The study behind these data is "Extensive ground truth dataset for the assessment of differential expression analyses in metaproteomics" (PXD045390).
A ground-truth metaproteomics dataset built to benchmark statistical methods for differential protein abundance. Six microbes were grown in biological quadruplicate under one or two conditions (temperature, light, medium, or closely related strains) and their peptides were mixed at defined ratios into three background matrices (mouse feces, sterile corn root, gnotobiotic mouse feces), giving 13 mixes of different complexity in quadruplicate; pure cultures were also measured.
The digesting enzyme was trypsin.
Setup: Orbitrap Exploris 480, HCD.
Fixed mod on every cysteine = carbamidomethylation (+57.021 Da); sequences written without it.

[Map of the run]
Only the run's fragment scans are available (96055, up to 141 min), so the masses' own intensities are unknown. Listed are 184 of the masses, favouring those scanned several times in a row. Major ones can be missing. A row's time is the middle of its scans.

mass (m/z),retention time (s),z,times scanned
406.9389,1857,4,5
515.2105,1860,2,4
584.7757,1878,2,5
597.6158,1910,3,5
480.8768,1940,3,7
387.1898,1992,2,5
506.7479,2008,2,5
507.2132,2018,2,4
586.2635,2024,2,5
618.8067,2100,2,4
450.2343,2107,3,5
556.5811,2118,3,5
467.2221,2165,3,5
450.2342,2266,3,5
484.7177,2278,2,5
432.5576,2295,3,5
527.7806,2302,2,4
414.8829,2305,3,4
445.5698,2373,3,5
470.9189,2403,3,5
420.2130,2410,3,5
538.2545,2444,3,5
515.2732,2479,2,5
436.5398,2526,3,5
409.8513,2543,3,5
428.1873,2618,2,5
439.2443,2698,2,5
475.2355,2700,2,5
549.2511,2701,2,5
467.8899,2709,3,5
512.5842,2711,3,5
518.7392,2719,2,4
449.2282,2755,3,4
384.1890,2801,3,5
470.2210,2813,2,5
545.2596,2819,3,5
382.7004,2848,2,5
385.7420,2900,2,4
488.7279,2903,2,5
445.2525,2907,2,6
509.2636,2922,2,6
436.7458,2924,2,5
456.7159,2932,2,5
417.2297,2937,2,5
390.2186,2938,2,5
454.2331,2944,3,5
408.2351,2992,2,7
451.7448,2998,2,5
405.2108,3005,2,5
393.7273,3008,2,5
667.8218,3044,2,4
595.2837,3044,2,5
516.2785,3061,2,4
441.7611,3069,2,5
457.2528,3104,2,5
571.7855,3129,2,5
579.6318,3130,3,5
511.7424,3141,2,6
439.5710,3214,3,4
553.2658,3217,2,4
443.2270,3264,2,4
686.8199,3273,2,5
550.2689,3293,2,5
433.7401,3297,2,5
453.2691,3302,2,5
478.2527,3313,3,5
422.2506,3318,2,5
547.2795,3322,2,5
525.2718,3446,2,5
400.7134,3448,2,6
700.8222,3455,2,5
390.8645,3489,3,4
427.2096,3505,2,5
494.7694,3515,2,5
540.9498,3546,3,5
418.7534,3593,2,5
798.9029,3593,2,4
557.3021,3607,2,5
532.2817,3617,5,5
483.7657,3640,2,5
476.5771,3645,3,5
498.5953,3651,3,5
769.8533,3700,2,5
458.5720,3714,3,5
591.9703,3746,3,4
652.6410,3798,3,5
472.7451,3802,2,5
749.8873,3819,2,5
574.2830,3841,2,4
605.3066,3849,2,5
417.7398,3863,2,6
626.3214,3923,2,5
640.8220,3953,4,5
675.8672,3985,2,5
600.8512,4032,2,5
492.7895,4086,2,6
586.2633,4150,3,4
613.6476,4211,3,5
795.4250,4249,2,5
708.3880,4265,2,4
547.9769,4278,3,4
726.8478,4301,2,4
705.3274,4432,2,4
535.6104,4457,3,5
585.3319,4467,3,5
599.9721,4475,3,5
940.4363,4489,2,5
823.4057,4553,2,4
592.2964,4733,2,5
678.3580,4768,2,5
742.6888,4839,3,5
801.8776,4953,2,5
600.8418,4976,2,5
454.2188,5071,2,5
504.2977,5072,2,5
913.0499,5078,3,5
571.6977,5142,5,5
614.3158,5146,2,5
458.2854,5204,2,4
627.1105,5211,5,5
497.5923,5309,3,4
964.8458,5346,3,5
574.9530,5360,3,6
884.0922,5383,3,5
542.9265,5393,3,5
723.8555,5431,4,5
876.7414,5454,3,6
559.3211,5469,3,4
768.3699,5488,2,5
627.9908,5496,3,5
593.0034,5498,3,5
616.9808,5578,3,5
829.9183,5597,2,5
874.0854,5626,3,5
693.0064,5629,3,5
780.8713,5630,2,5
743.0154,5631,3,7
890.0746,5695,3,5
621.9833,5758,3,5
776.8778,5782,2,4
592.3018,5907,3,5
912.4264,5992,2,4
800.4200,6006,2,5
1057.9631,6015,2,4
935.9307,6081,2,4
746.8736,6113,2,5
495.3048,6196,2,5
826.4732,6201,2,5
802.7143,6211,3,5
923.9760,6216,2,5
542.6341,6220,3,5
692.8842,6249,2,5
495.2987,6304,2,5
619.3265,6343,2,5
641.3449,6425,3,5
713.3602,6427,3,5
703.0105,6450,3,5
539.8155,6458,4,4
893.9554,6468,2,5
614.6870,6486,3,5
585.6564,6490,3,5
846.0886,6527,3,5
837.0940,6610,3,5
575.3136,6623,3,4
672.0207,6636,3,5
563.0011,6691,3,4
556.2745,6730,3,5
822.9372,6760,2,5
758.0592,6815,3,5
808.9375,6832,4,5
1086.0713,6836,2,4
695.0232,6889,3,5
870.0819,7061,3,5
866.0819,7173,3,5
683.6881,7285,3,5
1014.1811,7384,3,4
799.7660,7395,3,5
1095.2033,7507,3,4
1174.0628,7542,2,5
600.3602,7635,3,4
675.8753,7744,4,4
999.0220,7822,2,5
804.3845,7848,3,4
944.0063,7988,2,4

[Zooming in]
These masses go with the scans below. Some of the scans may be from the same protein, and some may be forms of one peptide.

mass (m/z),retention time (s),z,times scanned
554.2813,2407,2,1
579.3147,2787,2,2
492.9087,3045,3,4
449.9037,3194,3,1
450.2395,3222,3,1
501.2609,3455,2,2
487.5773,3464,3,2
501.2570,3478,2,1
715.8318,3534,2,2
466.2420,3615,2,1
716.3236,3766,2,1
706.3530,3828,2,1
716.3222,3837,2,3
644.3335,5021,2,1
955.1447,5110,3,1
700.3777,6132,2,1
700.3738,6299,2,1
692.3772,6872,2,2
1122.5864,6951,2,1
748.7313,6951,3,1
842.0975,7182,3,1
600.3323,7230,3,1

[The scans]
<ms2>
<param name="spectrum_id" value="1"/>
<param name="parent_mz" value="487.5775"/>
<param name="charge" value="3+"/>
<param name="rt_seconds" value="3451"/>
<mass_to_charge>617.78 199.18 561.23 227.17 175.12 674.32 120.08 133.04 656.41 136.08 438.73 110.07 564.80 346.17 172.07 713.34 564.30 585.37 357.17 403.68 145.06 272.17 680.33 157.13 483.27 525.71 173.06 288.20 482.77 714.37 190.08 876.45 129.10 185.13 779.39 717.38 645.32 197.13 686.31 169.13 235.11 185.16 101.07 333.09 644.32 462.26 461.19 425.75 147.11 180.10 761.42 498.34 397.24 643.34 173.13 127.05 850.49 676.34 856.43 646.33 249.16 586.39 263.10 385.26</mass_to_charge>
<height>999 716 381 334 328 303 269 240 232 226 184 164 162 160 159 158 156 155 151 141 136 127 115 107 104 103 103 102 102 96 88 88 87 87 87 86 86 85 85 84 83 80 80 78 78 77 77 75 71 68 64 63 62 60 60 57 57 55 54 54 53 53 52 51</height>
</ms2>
Top candidate: ILLAEDDNDMRR [99%]
Source protein: Two component response regulator transcriptional regulatory protein (RL4093, Q1MBV1, Rhizobium johnstonii)
Ion assignments:
y1	175.12
a2	199.18
b2	227.17
y5++	346.17
y6++	403.68
y7++	461.19
y3	462.26
y8++	525.71
y9++	561.23
y10++	617.78
y11++	674.32
Probably co-isolated: DGCYNGHASLLPR [z=3] - b2 173.06, y2 272.17, b3 333.09, y3 385.26, y4 498.34, y5 585.37, y6 656.41, y8 850.49

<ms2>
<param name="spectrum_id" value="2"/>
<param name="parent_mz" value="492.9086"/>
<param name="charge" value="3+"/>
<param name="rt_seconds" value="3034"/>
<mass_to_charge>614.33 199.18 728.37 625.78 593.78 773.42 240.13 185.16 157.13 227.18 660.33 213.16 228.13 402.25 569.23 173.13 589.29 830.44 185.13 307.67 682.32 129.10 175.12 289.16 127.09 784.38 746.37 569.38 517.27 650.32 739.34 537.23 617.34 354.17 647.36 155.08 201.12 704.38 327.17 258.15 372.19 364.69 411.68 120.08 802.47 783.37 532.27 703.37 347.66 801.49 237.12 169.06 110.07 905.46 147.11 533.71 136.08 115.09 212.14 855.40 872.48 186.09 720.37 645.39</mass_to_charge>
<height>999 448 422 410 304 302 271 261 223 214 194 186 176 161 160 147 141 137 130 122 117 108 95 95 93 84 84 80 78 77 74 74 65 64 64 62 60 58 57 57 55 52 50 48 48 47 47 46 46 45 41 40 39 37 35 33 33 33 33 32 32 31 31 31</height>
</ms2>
Relative to scan 1, the neutral mass is about 15.99 Da heavier. Recurring here: that scan's b2 and y1. Moved by the same mass, divided by the ion's charge: that scan's y5++ to 354.17, y6++ to 411.68, y8++ to 533.71, y9++ to 569.23, y10++ to 625.78.
Top candidate: ILLAEDDNDM[+15.9949]RR [99%]
Source protein: Two component response regulator transcriptional regulatory protein (RL4093, Q1MBV1, Rhizobium johnstonii)
Ion assignments:
y1	175.12
a2	199.18
b2	227.18
y5++	354.17
y6++	411.68
y8++	533.71
y9-CH4SO++	537.23
y9++	569.23
y10-CH4SO++	593.78
y10++	625.78
y11-CH4SO++	650.32
y11++	682.32
Probably co-isolated: GSINPDIGGR [z=2] - b3 258.15, y3 289.16, b4 372.19, y4 402.25, y5 517.27, y6 614.33, y7 728.37

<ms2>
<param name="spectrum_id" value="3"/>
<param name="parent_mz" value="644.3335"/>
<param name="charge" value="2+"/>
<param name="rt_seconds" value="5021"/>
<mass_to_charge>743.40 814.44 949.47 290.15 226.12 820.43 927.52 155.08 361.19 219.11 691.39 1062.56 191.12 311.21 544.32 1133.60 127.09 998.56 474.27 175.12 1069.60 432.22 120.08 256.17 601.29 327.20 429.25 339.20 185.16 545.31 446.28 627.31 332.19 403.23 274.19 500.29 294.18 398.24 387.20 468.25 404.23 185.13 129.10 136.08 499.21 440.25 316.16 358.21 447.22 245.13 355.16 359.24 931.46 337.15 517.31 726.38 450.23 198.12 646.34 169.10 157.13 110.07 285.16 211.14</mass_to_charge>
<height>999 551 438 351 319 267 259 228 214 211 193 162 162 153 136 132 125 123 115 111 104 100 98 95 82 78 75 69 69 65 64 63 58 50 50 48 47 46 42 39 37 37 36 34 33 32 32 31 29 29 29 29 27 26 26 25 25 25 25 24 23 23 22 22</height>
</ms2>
Top candidate: GPALEEFGQAIR [90%]
Source protein: 3-oxoacyl-[acyl-carrier-protein] reductase (RL1588, Q1MIX7, Rhizobium johnstonii)
Ion assignments:
F immonium	120.08
a2	127.09
b2	155.08
y1	175.12
a3	198.12
b3	226.12
a4	311.21
b4	339.20
y3	359.24
a5	440.25
b5-H2O	450.23
b5	468.25
y5	544.32
y6	691.39
y7	820.43
y8-H2O	931.46
y8	949.47
y9	1062.56
y10	1133.60
Probably co-isolated: AFAALAPSGVEVR [z=2] - b2 219.11, y2 274.19, b3 290.15, b4 361.19, b5 474.27, b6 545.31, y7 743.40, y8 814.44, y9 927.52, y10 998.56, y11 1069.60

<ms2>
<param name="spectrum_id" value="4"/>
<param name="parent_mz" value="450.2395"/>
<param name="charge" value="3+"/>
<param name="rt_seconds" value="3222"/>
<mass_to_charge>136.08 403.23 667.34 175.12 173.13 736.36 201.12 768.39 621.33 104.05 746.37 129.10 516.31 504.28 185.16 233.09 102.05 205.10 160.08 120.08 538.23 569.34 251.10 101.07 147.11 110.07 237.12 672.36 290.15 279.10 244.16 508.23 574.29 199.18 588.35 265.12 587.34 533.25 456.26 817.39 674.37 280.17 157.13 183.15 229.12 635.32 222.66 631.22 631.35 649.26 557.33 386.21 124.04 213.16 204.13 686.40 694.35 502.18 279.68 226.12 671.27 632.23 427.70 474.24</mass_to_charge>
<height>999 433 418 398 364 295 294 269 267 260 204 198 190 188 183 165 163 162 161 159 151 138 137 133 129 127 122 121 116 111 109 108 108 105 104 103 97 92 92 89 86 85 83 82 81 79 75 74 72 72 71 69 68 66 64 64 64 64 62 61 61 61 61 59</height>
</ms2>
Top candidate: unidentified

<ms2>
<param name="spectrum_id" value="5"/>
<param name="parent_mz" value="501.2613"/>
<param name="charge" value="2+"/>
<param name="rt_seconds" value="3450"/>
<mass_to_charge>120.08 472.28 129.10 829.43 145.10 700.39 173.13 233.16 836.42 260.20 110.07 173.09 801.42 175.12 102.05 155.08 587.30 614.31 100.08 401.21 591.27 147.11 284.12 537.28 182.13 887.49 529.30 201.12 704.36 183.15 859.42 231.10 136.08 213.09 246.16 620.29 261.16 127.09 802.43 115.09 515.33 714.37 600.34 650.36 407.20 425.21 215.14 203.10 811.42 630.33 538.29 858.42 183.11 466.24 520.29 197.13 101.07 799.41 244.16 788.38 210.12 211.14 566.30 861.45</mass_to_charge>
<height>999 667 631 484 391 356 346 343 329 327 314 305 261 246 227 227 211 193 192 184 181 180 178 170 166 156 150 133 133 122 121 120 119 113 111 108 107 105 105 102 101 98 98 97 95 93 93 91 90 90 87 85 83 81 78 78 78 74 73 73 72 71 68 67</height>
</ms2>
Top candidate: ATELDPDLK [99%]
Source protein: Two component response regulator transcriptional regulatory protein (RL4093, Q1MBV1, Rhizobium johnstonii)
Ion assignments:
E immonium	102.05
y1-H2O	129.10
a2	145.10
y1	147.11
b2-H2O	155.08
b2	173.09
y2	260.20
b3-H2O	284.12
y4	472.28
y5	587.30
y6	700.39
y7-H2O	811.42
y7	829.43

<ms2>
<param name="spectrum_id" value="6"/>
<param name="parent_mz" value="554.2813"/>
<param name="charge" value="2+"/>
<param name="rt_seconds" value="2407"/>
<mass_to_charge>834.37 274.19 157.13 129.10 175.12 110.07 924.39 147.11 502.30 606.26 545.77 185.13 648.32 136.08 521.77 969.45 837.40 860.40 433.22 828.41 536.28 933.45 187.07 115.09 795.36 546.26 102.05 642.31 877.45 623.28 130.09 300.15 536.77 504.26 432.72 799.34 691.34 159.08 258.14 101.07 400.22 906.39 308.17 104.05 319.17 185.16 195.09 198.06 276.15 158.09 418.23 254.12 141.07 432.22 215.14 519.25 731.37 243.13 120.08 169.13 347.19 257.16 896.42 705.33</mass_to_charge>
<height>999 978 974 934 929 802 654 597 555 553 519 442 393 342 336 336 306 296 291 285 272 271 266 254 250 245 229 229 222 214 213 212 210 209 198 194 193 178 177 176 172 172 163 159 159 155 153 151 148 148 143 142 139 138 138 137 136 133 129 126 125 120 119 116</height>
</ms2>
Top candidate: NRGYDVEVR [80%]
Source protein: Galactitol 2-dehydrogenase (gdh, Q1MLL4, Rhizobium johnstonii), if the peptide is right
Ion assignments:
E immonium	102.05
Y immonium	136.08
y1-NH3	158.09
y1	175.12
b2-NH3	254.12
y2-NH3	257.16
y2	274.19
y4	502.30
parent-NH3++	545.77
b5	606.26
b6	705.33
b7	834.37
y7	837.40
b8	933.45

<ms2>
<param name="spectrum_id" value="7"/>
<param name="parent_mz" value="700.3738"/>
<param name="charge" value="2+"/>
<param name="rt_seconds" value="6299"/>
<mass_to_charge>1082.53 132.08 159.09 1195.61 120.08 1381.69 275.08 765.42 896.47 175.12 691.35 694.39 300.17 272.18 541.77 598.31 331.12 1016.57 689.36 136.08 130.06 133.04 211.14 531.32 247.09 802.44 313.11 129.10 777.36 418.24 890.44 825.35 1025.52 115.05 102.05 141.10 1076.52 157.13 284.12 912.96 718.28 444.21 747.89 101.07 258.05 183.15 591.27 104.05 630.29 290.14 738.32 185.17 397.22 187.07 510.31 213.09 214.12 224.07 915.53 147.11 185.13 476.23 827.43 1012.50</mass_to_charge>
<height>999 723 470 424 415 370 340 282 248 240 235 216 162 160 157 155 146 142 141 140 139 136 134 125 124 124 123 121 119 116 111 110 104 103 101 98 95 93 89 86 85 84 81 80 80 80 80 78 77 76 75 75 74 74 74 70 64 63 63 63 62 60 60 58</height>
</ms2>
Top candidate: IPLWLADTPM[+15.9949]AR [90%]
Source protein: Galactitol 2-dehydrogenase (gdh, Q1MLL4, Rhizobium johnstonii)
Ion assignments:
M immonium	104.05
W immonium	159.09
y1	175.12
a2	183.15
b2	211.14
y7	777.36
y8	890.44
y9	1076.52
Probably co-isolated: NCGDSAIWLGEMAYLKDR [z=3] - b2 275.08, y2 290.14, y3 418.24, y4 531.32, y5 694.39, b7 718.28, y6 765.42, y7 896.47, y9 1082.53, y10 1195.61, y11 1381.69

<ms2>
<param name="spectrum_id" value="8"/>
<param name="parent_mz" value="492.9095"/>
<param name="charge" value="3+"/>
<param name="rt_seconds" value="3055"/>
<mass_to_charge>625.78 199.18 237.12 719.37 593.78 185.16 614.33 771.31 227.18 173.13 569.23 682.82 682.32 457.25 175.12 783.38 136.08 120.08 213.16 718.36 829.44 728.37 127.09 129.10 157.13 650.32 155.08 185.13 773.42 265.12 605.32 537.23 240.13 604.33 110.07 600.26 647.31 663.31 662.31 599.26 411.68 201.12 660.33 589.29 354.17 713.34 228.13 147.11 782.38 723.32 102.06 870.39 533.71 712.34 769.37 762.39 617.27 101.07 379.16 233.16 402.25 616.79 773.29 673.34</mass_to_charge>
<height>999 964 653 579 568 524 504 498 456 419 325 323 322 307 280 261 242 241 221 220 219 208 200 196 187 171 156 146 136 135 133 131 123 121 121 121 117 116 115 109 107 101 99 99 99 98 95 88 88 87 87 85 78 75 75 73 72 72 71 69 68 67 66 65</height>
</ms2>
The same precursor as scan 2 and at about the same time. Shared peaks include that scan's b2, y1, y5++, y6++, y8++, y9++, y10++ and y11++.
Top candidate: ILLAEDDNDM[+15.9949]RR [99%]
Source protein: Two component response regulator transcriptional regulatory protein (RL4093, Q1MBV1, Rhizobium johnstonii)
Ion assignments:
E immonium	102.06
y1	175.12
a2	199.18
b2	227.18
y5++	354.17
y6++	411.68
y8++	533.71
y9-CH4SO++	537.23
y9++	569.23
y10-CH4SO++	593.78
y10++	625.78
y11-CH4SO++	650.32
y11++	682.32
y11++ iso1	682.82

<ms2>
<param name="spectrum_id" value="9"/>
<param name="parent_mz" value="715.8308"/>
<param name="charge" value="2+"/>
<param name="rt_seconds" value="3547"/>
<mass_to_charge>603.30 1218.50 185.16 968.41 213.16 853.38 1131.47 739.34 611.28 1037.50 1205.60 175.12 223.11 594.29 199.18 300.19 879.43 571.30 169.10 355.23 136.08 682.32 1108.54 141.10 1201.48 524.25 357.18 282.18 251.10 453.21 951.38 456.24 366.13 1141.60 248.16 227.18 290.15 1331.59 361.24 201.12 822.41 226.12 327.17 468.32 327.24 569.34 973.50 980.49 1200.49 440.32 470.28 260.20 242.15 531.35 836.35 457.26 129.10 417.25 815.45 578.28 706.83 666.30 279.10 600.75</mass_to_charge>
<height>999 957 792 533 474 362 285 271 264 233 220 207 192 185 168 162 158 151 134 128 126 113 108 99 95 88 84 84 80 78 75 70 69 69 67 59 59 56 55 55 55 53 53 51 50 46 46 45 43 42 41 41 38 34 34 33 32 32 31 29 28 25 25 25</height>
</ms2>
Top candidate: VLSYDNGASAYDR [99%]
Source protein: Two component response regulator transcriptional regulatory protein (RL4093, Q1MBV1, Rhizobium johnstonii)
Ion assignments:
Y immonium	136.08
y1	175.12
a2	185.16
internal LS	201.12
b2	213.16
internal SY-CO	223.11
internal SY	251.10
internal YD	279.10
b3-H2O	282.18
y2	290.15
b3	300.19
internal SYD	366.13
y3	453.21
y4	524.25
b5	578.28
y11-H2O++	600.75
y5	611.28
y12++	666.30
y6	682.32
parent-H2O++	706.83
y7	739.34
y8-NH3	836.35
y8	853.38
y9-NH3	951.38
y9	968.41
y10	1131.47
y11-H2O	1200.49
y11-NH3	1201.48
y11	1218.50
y12	1331.59
Probably co-isolated: LIPAGTGGTM[+15.9949]TQIR [z=2] - b2 227.18, y7 822.41, y8 879.43, y10 1037.50, y11 1108.54, y12 1205.60

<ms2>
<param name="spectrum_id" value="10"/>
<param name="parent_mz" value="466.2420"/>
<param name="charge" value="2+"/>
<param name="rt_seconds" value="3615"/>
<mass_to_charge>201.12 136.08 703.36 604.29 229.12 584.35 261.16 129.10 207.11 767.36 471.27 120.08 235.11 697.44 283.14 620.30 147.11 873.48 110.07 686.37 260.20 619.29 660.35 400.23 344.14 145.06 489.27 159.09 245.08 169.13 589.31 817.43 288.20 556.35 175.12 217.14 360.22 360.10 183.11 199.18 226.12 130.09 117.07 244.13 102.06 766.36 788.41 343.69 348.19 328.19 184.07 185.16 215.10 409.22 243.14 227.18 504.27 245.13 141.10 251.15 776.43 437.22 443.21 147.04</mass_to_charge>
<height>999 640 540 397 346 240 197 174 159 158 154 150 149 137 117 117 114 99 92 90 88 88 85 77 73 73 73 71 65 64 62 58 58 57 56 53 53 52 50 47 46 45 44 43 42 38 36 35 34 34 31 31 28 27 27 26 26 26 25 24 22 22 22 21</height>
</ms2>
Top candidate: DLVDEVNK [99%]
Source protein: Two component response regulator transcriptional regulatory protein (RL4093, Q1MBV1, Rhizobium johnstonii)
Ion assignments:
E immonium	102.06
y1-H2O	129.10
y1-NH3	130.09
y1	147.11
a2	201.12
internal VD	215.10
b2	229.12
y2-H2O	243.14
y2-NH3	244.13
internal DE	245.08
y2	261.16
b3	328.19
internal VDE	344.14
y3	360.22
b4	443.21
y4	489.27
y5	604.29
y6	703.36
Probably co-isolated: AYILAPQR [z=2] - y1 175.12, b2 235.11, b3 348.19, y3 400.23, y4 471.27, y5 584.35, y6 697.44

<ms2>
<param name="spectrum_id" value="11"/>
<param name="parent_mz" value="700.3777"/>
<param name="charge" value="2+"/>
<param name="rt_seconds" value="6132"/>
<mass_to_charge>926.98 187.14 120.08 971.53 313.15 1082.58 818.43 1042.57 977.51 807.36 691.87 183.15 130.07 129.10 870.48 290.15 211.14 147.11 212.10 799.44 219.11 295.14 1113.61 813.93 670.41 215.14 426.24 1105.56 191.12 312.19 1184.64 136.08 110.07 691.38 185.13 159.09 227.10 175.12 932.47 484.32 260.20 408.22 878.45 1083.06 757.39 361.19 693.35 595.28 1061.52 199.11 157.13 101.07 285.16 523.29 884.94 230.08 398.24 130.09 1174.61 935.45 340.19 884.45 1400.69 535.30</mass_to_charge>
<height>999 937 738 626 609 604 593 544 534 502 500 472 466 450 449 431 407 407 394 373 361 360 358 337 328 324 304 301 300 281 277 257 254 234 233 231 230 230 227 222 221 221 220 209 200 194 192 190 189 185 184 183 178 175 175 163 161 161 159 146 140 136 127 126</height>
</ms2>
Top candidate: IPLWLADTPM[+15.9949]AR [45%]
Source protein: Galactitol 2-dehydrogenase (gdh, Q1MLL4, Rhizobium johnstonii), if the peptide is right
Ion assignments:
W immonium	159.09
y1	175.12
a2	183.15
b2	211.14
parent-H2O++	691.38

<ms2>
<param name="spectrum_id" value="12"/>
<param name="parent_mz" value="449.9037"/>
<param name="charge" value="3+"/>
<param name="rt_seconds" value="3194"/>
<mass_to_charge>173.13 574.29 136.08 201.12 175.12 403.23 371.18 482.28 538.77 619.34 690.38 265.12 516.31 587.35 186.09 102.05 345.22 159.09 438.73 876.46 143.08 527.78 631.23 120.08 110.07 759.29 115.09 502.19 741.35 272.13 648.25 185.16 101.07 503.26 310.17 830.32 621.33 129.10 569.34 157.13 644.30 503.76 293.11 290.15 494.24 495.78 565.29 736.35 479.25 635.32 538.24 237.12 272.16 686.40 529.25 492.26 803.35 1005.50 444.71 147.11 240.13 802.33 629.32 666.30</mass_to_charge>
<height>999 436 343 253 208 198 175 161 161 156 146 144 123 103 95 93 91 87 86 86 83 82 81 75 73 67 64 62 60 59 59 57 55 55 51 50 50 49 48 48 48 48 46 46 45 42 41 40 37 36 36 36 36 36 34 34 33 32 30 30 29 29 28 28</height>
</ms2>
Top candidate: SLAAEWAHHGIR [99%]
Source protein: Galactitol 2-dehydrogenase (gdh, Q1MLL4, Rhizobium johnstonii)
Ion assignments:
E immonium	102.05
H immonium	110.07
internal AA-CO	115.09
internal AA	143.08
W immonium	159.09
a2	173.13
y1	175.12
b2	201.12
internal AAE	272.13
b3	272.16
y5++	310.17
y3	345.22
y7++	438.73
y4	482.28
y8-H2O++	494.24
y9++	538.77
y10++	574.29
y5	619.34
y6	690.38
y7	876.46
y8	1005.50
Probably co-isolated: DRDDEQAILDR [z=3] - y2 290.15, y3 403.23, b4 502.19, y4 516.31, y5 587.35, b5 631.23, b6 759.29, b7 830.32

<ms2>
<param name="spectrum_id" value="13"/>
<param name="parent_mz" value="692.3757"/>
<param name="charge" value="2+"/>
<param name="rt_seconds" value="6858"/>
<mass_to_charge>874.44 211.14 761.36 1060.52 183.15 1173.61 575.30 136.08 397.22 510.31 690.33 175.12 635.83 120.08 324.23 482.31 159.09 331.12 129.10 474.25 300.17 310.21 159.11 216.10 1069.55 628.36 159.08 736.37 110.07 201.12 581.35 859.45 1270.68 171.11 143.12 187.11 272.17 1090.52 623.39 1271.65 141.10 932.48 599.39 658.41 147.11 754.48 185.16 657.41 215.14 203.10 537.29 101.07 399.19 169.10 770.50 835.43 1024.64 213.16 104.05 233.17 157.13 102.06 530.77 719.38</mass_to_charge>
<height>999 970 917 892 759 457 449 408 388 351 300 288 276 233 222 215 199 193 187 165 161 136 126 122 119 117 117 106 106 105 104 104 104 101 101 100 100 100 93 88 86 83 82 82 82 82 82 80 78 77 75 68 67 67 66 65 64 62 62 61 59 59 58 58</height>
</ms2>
Compared with scan 7, this peptide measures about 16.00 Da lighter. The peaks in common include that scan's b2 and y1. Shifted by that mass: that scan's y7 to 761.36, y8 to 874.44, y9 to 1060.52.
Top candidate: IPLWLADTPMAR [99%]
Source protein: Galactitol 2-dehydrogenase (gdh, Q1MLL4, Rhizobium johnstonii)
Ion assignments:
M immonium	104.05
W immonium	159.09
y1	175.12
a2	183.15
b2	211.14
internal LW-CO	272.17
internal LW	300.17
b3	324.23
internal PLW	397.22
y4	474.25
a4	482.31
b4	510.31
y9++	530.77
y5	575.30
internal PLWLA	581.35
b5	623.39
y11++	635.83
y6	690.33
y7	761.36
y8	874.44
y9	1060.52
y10	1173.61

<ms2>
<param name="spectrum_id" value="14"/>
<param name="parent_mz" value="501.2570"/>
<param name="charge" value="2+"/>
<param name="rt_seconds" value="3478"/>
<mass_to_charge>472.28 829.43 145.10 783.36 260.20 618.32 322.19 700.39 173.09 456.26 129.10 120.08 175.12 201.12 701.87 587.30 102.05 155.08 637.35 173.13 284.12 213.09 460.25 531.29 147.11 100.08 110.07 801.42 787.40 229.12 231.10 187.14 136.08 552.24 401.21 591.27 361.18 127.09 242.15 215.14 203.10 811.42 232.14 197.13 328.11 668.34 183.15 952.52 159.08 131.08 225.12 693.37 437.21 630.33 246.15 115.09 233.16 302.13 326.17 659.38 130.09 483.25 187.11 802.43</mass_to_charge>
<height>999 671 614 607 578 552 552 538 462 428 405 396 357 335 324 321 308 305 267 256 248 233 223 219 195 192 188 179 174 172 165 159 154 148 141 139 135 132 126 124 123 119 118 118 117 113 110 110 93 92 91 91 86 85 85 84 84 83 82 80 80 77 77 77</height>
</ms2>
Same precursor as scan 5 and at about the same time. Recurring here: that scan's b2, y1, y2, y4, y5, y6 and y7.
Top candidate: ATELDPDLK [90%]
Source protein: Two component response regulator transcriptional regulatory protein (RL4093, Q1MBV1, Rhizobium johnstonii)
Ion assignments:
E immonium	102.05
y1-H2O	129.10
y1-NH3	130.09
a2	145.10
y1	147.11
b2-H2O	155.08
b2	173.09
y2	260.20
b3-H2O	284.12
b3	302.13
internal DPD	328.11
y4	472.28
y5	587.30
y6	700.39
y7-H2O	811.42
y7	829.43

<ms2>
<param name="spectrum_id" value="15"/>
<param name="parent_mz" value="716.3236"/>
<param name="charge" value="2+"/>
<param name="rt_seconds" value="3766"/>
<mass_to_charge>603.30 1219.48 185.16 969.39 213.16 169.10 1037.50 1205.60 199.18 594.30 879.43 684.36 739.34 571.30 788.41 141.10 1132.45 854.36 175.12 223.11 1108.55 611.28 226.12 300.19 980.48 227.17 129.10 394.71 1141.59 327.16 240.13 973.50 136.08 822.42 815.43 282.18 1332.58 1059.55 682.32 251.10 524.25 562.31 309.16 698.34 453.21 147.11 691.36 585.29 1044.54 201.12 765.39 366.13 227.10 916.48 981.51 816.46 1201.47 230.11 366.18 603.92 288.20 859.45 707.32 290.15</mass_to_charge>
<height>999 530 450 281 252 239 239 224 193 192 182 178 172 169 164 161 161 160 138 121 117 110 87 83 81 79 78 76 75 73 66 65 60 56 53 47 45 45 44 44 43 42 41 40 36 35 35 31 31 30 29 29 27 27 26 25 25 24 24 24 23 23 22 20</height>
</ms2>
Against scan 9, this peptide measures about 0.99 Da heavier. Shared peaks include scan 9's b3, y1, y2, y3, y4, y5, y6 and y7. Moved by the same mass: that scan's y8 to 854.36, y9 to 969.39, y10 to 1132.45, y11 to 1219.48, y12 to 1332.58.
Top candidate: VLSYDN[+0.9840]GASAYDR [99%]
Source protein: Two component response regulator transcriptional regulatory protein (RL4093, Q1MBV1, Rhizobium johnstonii)
Ion assignments:
Y immonium	136.08
y1	175.12
a2	185.16
b2	213.16
internal ASA	230.11
b3-H2O	282.18
y2	290.15
b3	300.19
internal SYD	366.13
y3	453.21
y4	524.25
y5	611.28
y6	682.32
parent-H2O++	707.32
y7	739.34
y8	854.36
y9	969.39
y10	1132.45
y11-H2O	1201.47
y11	1219.48
y12	1332.58

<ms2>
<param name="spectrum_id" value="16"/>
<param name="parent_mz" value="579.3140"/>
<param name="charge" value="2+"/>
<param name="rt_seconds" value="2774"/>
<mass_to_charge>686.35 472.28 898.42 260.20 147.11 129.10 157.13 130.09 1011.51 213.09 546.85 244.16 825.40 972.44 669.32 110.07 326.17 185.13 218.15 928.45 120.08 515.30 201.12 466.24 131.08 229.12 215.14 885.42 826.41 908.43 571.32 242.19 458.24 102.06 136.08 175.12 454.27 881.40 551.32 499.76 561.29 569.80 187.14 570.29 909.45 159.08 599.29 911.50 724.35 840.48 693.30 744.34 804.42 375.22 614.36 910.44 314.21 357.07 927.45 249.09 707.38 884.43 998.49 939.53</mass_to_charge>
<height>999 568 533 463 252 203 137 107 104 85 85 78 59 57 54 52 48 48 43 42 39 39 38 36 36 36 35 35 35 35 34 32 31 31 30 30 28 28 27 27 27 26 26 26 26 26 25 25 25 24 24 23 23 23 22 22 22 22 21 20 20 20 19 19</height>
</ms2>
Relative to scan 5, the neutral mass is about 156.11 Da heavier. Shared peaks include scan 5's y1, y2 and y4.
Top candidate: RATELDPDLK [99%]
Source protein: Two component response regulator transcriptional regulatory protein (RL4093, Q1MBV1, Rhizobium johnstonii)
Ion assignments:
E immonium	102.06
y1-H2O	129.10
y1-NH3	130.09
y1	147.11
internal LD-CO	201.12
internal DP	213.09
internal LD	229.12
y2-H2O	242.19
y2	260.20
internal LDP	326.17
y3	375.22
y4-H2O	454.27
b4	458.24
y4	472.28
b5	571.32
b6-NH3	669.32
b6	686.35
b8-NH3	881.40
b8	898.42
b9	1011.51

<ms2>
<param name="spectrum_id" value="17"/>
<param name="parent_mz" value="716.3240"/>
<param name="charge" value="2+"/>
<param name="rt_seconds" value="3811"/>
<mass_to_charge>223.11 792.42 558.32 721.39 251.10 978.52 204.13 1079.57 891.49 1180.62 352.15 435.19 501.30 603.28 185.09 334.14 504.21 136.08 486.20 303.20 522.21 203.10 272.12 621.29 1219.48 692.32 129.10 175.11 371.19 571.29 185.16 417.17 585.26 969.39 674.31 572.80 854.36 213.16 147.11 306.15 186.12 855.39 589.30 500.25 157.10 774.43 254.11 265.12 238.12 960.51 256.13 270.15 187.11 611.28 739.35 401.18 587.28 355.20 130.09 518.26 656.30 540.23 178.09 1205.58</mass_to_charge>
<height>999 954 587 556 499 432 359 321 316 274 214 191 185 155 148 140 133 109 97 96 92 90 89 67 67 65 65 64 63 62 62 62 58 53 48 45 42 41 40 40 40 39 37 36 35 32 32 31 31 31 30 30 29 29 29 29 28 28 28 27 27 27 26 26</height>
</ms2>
Top candidate: VLSYDN[+0.9840]GASAYDR [35%]
Source protein: Two component response regulator transcriptional regulatory protein (RL4093, Q1MBV1, Rhizobium johnstonii), if the peptide is right
Ion assignments:
Y immonium	136.08
a2	185.16
b2	213.16
y5	611.28
y7	739.35
y8	854.36
y9	969.39
y11	1219.48

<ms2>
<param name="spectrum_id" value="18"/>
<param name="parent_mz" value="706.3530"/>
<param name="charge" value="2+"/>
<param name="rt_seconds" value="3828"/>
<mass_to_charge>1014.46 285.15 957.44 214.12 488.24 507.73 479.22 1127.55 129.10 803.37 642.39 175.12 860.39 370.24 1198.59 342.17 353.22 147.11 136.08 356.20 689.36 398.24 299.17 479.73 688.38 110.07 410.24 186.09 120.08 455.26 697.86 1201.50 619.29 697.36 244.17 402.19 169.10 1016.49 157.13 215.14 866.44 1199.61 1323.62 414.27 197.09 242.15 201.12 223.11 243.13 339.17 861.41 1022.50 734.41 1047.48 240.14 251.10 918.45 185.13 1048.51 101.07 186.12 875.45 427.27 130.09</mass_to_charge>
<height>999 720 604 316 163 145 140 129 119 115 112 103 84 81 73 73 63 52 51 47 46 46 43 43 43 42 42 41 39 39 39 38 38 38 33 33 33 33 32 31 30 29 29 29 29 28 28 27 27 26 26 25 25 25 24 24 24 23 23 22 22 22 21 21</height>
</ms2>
Top candidate: VNAIGPGPAM[+15.9949]PSER [65%]; alternatively VNAIGPGPSMPSER [25%]
The fragments do not clearly separate these candidates.
Ion assignments, assuming the first:
internal AI-CO	157.13
internal PA	169.10
y1	175.12
internal AI	185.13
internal NA	186.09
a2	186.12
b2-NH3	197.09
b2	214.12
b3	285.15
internal NAI	299.17
a4	370.24
b4	398.24
b5	455.26
y9++	479.22
y4	488.24
y10++	507.73
b8-H2O	688.38
b8-NH3	689.36
y7	803.37
y8	860.39
y9	957.44
y10	1014.46
y11	1127.55
y12	1198.59

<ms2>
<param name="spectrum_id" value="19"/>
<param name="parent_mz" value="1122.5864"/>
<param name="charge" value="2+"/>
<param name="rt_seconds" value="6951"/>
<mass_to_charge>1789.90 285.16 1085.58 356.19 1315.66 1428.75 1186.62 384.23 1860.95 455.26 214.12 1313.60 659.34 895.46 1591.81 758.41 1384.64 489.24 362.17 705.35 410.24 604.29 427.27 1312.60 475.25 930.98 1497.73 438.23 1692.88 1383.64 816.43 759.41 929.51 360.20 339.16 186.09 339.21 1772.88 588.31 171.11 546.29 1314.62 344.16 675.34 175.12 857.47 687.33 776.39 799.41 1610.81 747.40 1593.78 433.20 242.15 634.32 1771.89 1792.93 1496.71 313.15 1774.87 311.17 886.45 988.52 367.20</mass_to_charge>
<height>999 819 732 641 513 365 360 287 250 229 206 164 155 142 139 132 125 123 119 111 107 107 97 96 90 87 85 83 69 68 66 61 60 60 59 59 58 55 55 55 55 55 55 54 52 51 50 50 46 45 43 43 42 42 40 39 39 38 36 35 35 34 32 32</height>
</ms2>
Top candidate: VNAVAPTYIETPMVVAVEANR [99%]
Source protein: Galactitol 2-dehydrogenase (gdh, Q1MLL4, Rhizobium johnstonii)
Ion assignments:
internal AV	171.11
y1	175.12
internal NA	186.09
b2	214.12
internal AVA	242.15
b3	285.16
internal PTY-H2O	344.16
y3	360.20
internal PTY	362.17
b4-NH3	367.20
b4	384.23
a5	427.27
internal APTY	433.20
b5-NH3	438.23
b5	455.26
internal PTYI	475.25
y4	489.24
y5	588.31
internal PTYIE	604.29
y6	659.34
internal PTYIET	705.35
y7	758.41
b8-NH3	799.41
b8	816.43
y16-H2O++	886.45
y16++	895.46
b9	929.51
y17++	930.98
y9	988.52
y10	1085.58
y11	1186.62
y12	1315.66
y13	1428.75
y14	1591.81
y15	1692.88
y16-H2O	1771.89
y16-NH3	1772.88
y16	1789.90
y17	1860.95
Probably co-isolated: AGAISAYLLAGYDTDTSEVAVR [z=2] - b7 634.32, b8 747.40, y12 1312.60, y13 1383.64, y14 1496.71

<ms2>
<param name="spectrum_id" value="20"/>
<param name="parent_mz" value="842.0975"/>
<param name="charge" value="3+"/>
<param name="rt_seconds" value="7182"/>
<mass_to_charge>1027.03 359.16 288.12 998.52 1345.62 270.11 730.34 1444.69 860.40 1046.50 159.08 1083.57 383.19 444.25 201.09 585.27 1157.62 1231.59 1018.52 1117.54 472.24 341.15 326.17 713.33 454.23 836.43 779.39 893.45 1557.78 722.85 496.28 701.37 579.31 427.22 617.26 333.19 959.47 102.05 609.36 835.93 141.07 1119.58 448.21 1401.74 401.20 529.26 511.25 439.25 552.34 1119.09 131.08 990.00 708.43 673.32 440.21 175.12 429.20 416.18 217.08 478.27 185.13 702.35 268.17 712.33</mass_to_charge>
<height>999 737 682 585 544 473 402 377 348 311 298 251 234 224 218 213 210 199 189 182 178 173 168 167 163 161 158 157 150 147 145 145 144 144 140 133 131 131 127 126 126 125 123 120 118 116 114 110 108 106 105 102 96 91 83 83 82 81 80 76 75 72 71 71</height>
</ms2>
Top candidate: ASEALGPLDLLVNNASVFQHDSAR [99%]
Source protein: 3-oxoacyl-[acyl-carrier-protein] reductase (RL1588, Q1MIX7, Rhizobium johnstonii)
Ion assignments:
E immonium	102.05
a2	131.08
b2-H2O	141.07
b2	159.08
y1	175.12
internal AL	185.13
internal EA	201.09
internal SE	217.08
internal LGP	268.17
b3-H2O	270.11
b3	288.12
internal PLD	326.17
y3	333.19
b4-H2O	341.15
b4	359.16
internal GPLD	383.19
internal SEAL	401.20
internal PLDL	439.25
a5	444.25
y4	448.21
b5-H2O	454.23
b5	472.24
b6-H2O	511.25
b6	529.26
internal PLDLL	552.34
y5	585.27
y12++	673.32
y6	713.33
y13++	722.85
y14++	779.39
y15++	835.93
y15++ iso1	836.43
y7	860.40
y16++	893.45
y8	959.47
y18-NH3++	990.00
y18++	998.52
y19-NH3++	1018.52
y19++	1027.03
y9	1046.50
y20++	1083.57
y10	1117.54
y21++	1119.09
y11	1231.59
y12	1345.62
y13	1444.69
y14	1557.78

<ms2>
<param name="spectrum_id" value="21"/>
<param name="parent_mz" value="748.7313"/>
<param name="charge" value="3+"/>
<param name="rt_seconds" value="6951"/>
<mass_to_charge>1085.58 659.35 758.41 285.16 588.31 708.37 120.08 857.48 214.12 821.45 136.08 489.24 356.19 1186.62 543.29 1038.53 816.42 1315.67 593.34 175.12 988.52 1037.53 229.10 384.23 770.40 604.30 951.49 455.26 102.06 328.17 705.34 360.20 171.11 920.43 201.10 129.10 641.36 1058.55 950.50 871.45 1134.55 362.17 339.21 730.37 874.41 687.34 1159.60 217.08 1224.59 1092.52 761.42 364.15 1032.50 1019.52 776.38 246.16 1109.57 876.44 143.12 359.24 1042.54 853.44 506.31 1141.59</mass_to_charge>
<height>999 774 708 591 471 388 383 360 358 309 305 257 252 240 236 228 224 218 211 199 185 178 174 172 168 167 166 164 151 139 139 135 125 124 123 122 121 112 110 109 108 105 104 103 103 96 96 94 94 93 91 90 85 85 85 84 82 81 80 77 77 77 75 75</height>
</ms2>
Same neutral mass as scan 19, at another charge and at about the same time. The peaks in common include scan 19's y4, y5, y6, y7, y9, y10, y11 and y12.
Top candidate: VNAVAPTYIETPMVVAVEANR [99%]
Source protein: Galactitol 2-dehydrogenase (gdh, Q1MLL4, Rhizobium johnstonii)
Ion assignments:
E immonium	102.06
Y immonium	136.08
internal AV-CO	143.12
internal AV	171.11
y1	175.12
internal PM-CO	201.10
b2	214.12
internal PM	229.10
b3	285.16
internal PMV	328.17
y3	360.20
internal PTY	362.17
b4	384.23
b5	455.26
y4	489.24
y10++	543.29
y5	588.31
internal PTYIE	604.30
y6	659.35
internal PTYIET	705.34
y7	758.41
b8	816.42
y8	857.48
y9	988.52
b10	1058.55
y10	1085.58
b11-H2O	1141.59
b11	1159.60
y11	1186.62
y12	1315.67

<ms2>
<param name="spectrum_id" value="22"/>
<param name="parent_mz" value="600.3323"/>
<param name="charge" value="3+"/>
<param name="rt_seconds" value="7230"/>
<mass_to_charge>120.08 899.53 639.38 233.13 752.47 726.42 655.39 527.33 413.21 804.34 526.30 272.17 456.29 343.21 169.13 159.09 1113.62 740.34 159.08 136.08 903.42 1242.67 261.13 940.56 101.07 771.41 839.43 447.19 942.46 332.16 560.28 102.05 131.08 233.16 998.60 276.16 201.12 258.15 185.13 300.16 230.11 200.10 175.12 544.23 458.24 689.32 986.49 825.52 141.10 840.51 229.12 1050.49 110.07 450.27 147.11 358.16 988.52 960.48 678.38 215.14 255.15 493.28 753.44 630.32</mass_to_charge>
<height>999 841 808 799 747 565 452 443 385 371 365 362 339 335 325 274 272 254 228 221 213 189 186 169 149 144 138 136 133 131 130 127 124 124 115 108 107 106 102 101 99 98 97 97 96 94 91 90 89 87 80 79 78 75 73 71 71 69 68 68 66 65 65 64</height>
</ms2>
Top candidate: SALWTATQTLAQALAPR [99%]
Source protein: 3-oxoacyl-[acyl-carrier-protein] reductase (RL1588, Q1MIX7, Rhizobium johnstonii)
Ion assignments:
Q immonium	101.07
a2	131.08
b2	159.08
W immonium	159.09
y1	175.12
y2-NH3	255.15
y2	272.17
y3	343.21
y4	456.29
b4	458.24
y10-NH3++	526.30
y5	527.33
b6	630.32
y6	655.39
y7	726.42
y9	940.56
b9	960.48
Probably co-isolated: M[+15.9949]IADLEDVFILLHEK [z=3] - y1 147.11, b2 261.13, y2 276.16, b3 332.16, y3 413.21, b4 447.19, b5 560.28, y5 639.38, b6 689.32, y6 752.47, b7 804.34, y7 899.53, b8 903.42, y8 998.60, b9 1050.49, y9 1113.62, y10 1242.67

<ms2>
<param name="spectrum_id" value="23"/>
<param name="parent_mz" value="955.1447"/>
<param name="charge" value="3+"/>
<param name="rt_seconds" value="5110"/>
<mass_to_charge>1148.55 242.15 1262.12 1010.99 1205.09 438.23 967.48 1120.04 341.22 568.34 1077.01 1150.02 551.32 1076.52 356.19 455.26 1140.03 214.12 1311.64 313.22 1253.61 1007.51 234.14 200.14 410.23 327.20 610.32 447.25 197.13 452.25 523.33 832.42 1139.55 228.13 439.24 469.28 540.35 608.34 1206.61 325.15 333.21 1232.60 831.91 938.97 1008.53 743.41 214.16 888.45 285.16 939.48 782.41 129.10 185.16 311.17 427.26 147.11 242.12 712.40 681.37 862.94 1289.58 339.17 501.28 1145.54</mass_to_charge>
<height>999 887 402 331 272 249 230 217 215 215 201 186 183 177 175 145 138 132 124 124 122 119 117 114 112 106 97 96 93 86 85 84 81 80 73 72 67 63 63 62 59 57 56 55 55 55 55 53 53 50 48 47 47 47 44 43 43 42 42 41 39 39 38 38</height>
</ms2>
Top candidate: GAIVNLGSMSGTICNRPQPQTAYNVSK [99%]
Source protein: Galactitol 2-dehydrogenase (gdh, Q1MLL4, Rhizobium johnstonii)
Ion assignments:
y1-H2O	129.10
y1	147.11
internal NL-CO	200.14
internal VN	214.12
a3	214.16
internal NL	228.13
y2	234.14
b3	242.15
internal NLG	285.16
a4	313.22
internal IVN	327.20
y3	333.21
b4	341.22
a5	427.26
b5-NH3	438.23
y4	447.25
b5	455.26
a6	540.35
b6-NH3	551.32
b6	568.34
b7-NH3	608.34
y5	610.32
b8	712.40
y7	782.41
y14++	831.91
y15++	888.45
y16++	938.97
y17++	967.48
y9	1007.51
y18++	1010.99
y19++	1076.52
y20++	1120.04
y21-H2O++	1139.55
y21-NH3++	1140.03
y21++	1148.55
y22++	1205.09
y23-NH3++	1253.61
y23++	1262.12
y24++	1311.64

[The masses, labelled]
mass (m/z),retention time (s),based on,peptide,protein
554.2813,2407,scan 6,NRGYDVEVR (uncertain),"gdh, if the peptide is right"
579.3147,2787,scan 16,RATELDPDLK,Two component response regulator transcriptional regulatory protein (Q1MBV1)
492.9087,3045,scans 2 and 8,ILLAEDDNDM[+15.9949]RR,Two component response regulator transcriptional regulatory protein (Q1MBV1)
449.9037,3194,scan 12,SLAAEWAHHGIR,gdh
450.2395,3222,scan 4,not assigned,-
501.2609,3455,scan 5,ATELDPDLK,Two component response regulator transcriptional regulatory protein (Q1MBV1)
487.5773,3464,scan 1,ILLAEDDNDMRR,Two component response regulator transcriptional regulatory protein (Q1MBV1)
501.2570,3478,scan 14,ATELDPDLK,Two component response regulator transcriptional regulatory protein (Q1MBV1)
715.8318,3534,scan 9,VLSYDNGASAYDR,Two component response regulator transcriptional regulatory protein (Q1MBV1)
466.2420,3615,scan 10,DLVDEVNK,Two component response regulator transcriptional regulatory protein (Q1MBV1)
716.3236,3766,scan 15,VLSYDN[+0.9840]GASAYDR,Two component response regulator transcriptional regulatory protein (Q1MBV1)
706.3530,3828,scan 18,VNAIGPGPAM[+15.9949]PSER (uncertain),-
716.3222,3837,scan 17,VLSYDN[+0.9840]GASAYDR (only a guess),"Two component response regulator transcriptional regulatory protein (Q1MBV1), if the peptide is right"
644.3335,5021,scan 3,GPALEEFGQAIR,3-oxoacyl-[acyl-carrier-protein] reductase (Q1MIX7)
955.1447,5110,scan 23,GAIVNLGSMSGTICNRPQPQTAYNVSK,gdh
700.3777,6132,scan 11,IPLWLADTPM[+15.9949]AR (only a guess),"gdh, if the peptide is right"
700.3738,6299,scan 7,IPLWLADTPM[+15.9949]AR,gdh
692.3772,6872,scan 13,IPLWLADTPMAR,gdh
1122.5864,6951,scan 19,VNAVAPTYIETPMVVAVEANR,gdh
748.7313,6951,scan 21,VNAVAPTYIETPMVVAVEANR,gdh
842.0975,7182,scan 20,ASEALGPLDLLVNNASVFQHDSAR,3-oxoacyl-[acyl-carrier-protein] reductase (Q1MIX7)
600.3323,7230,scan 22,SALWTATQTLAQALAPR,3-oxoacyl-[acyl-carrier-protein] reductase (Q1MIX7)

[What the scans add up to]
- Scans 1, 2, 5, 8, 9, 10, 14, 15 and 16: 5 peptides of Two component response regulator transcriptional regulatory protein (RL4093, Q1MBV1, Rhizobium johnstonii). These scans cover residues 5-16, 29-41, 67-76 and 109-116 of its 120 residues. Scan 17 may belong here too.
- Scans 3, 20 and 22: 3 peptides of 3-oxoacyl-[acyl-carrier-protein] reductase (RL1588, Q1MIX7, Rhizobium johnstonii). These scans cover residues 78-101, 161-177 and 211-222 of its 255 residues.
- Scans 7, 12, 13, 19, 21 and 23: 4 peptides of Galactitol 2-dehydrogenase (gdh, Q1MLL4, Rhizobium johnstonii). These scans cover residues 140-166, 175-207 and 210-221 of its 257 residues. Scans 6 and 11 may belong here too.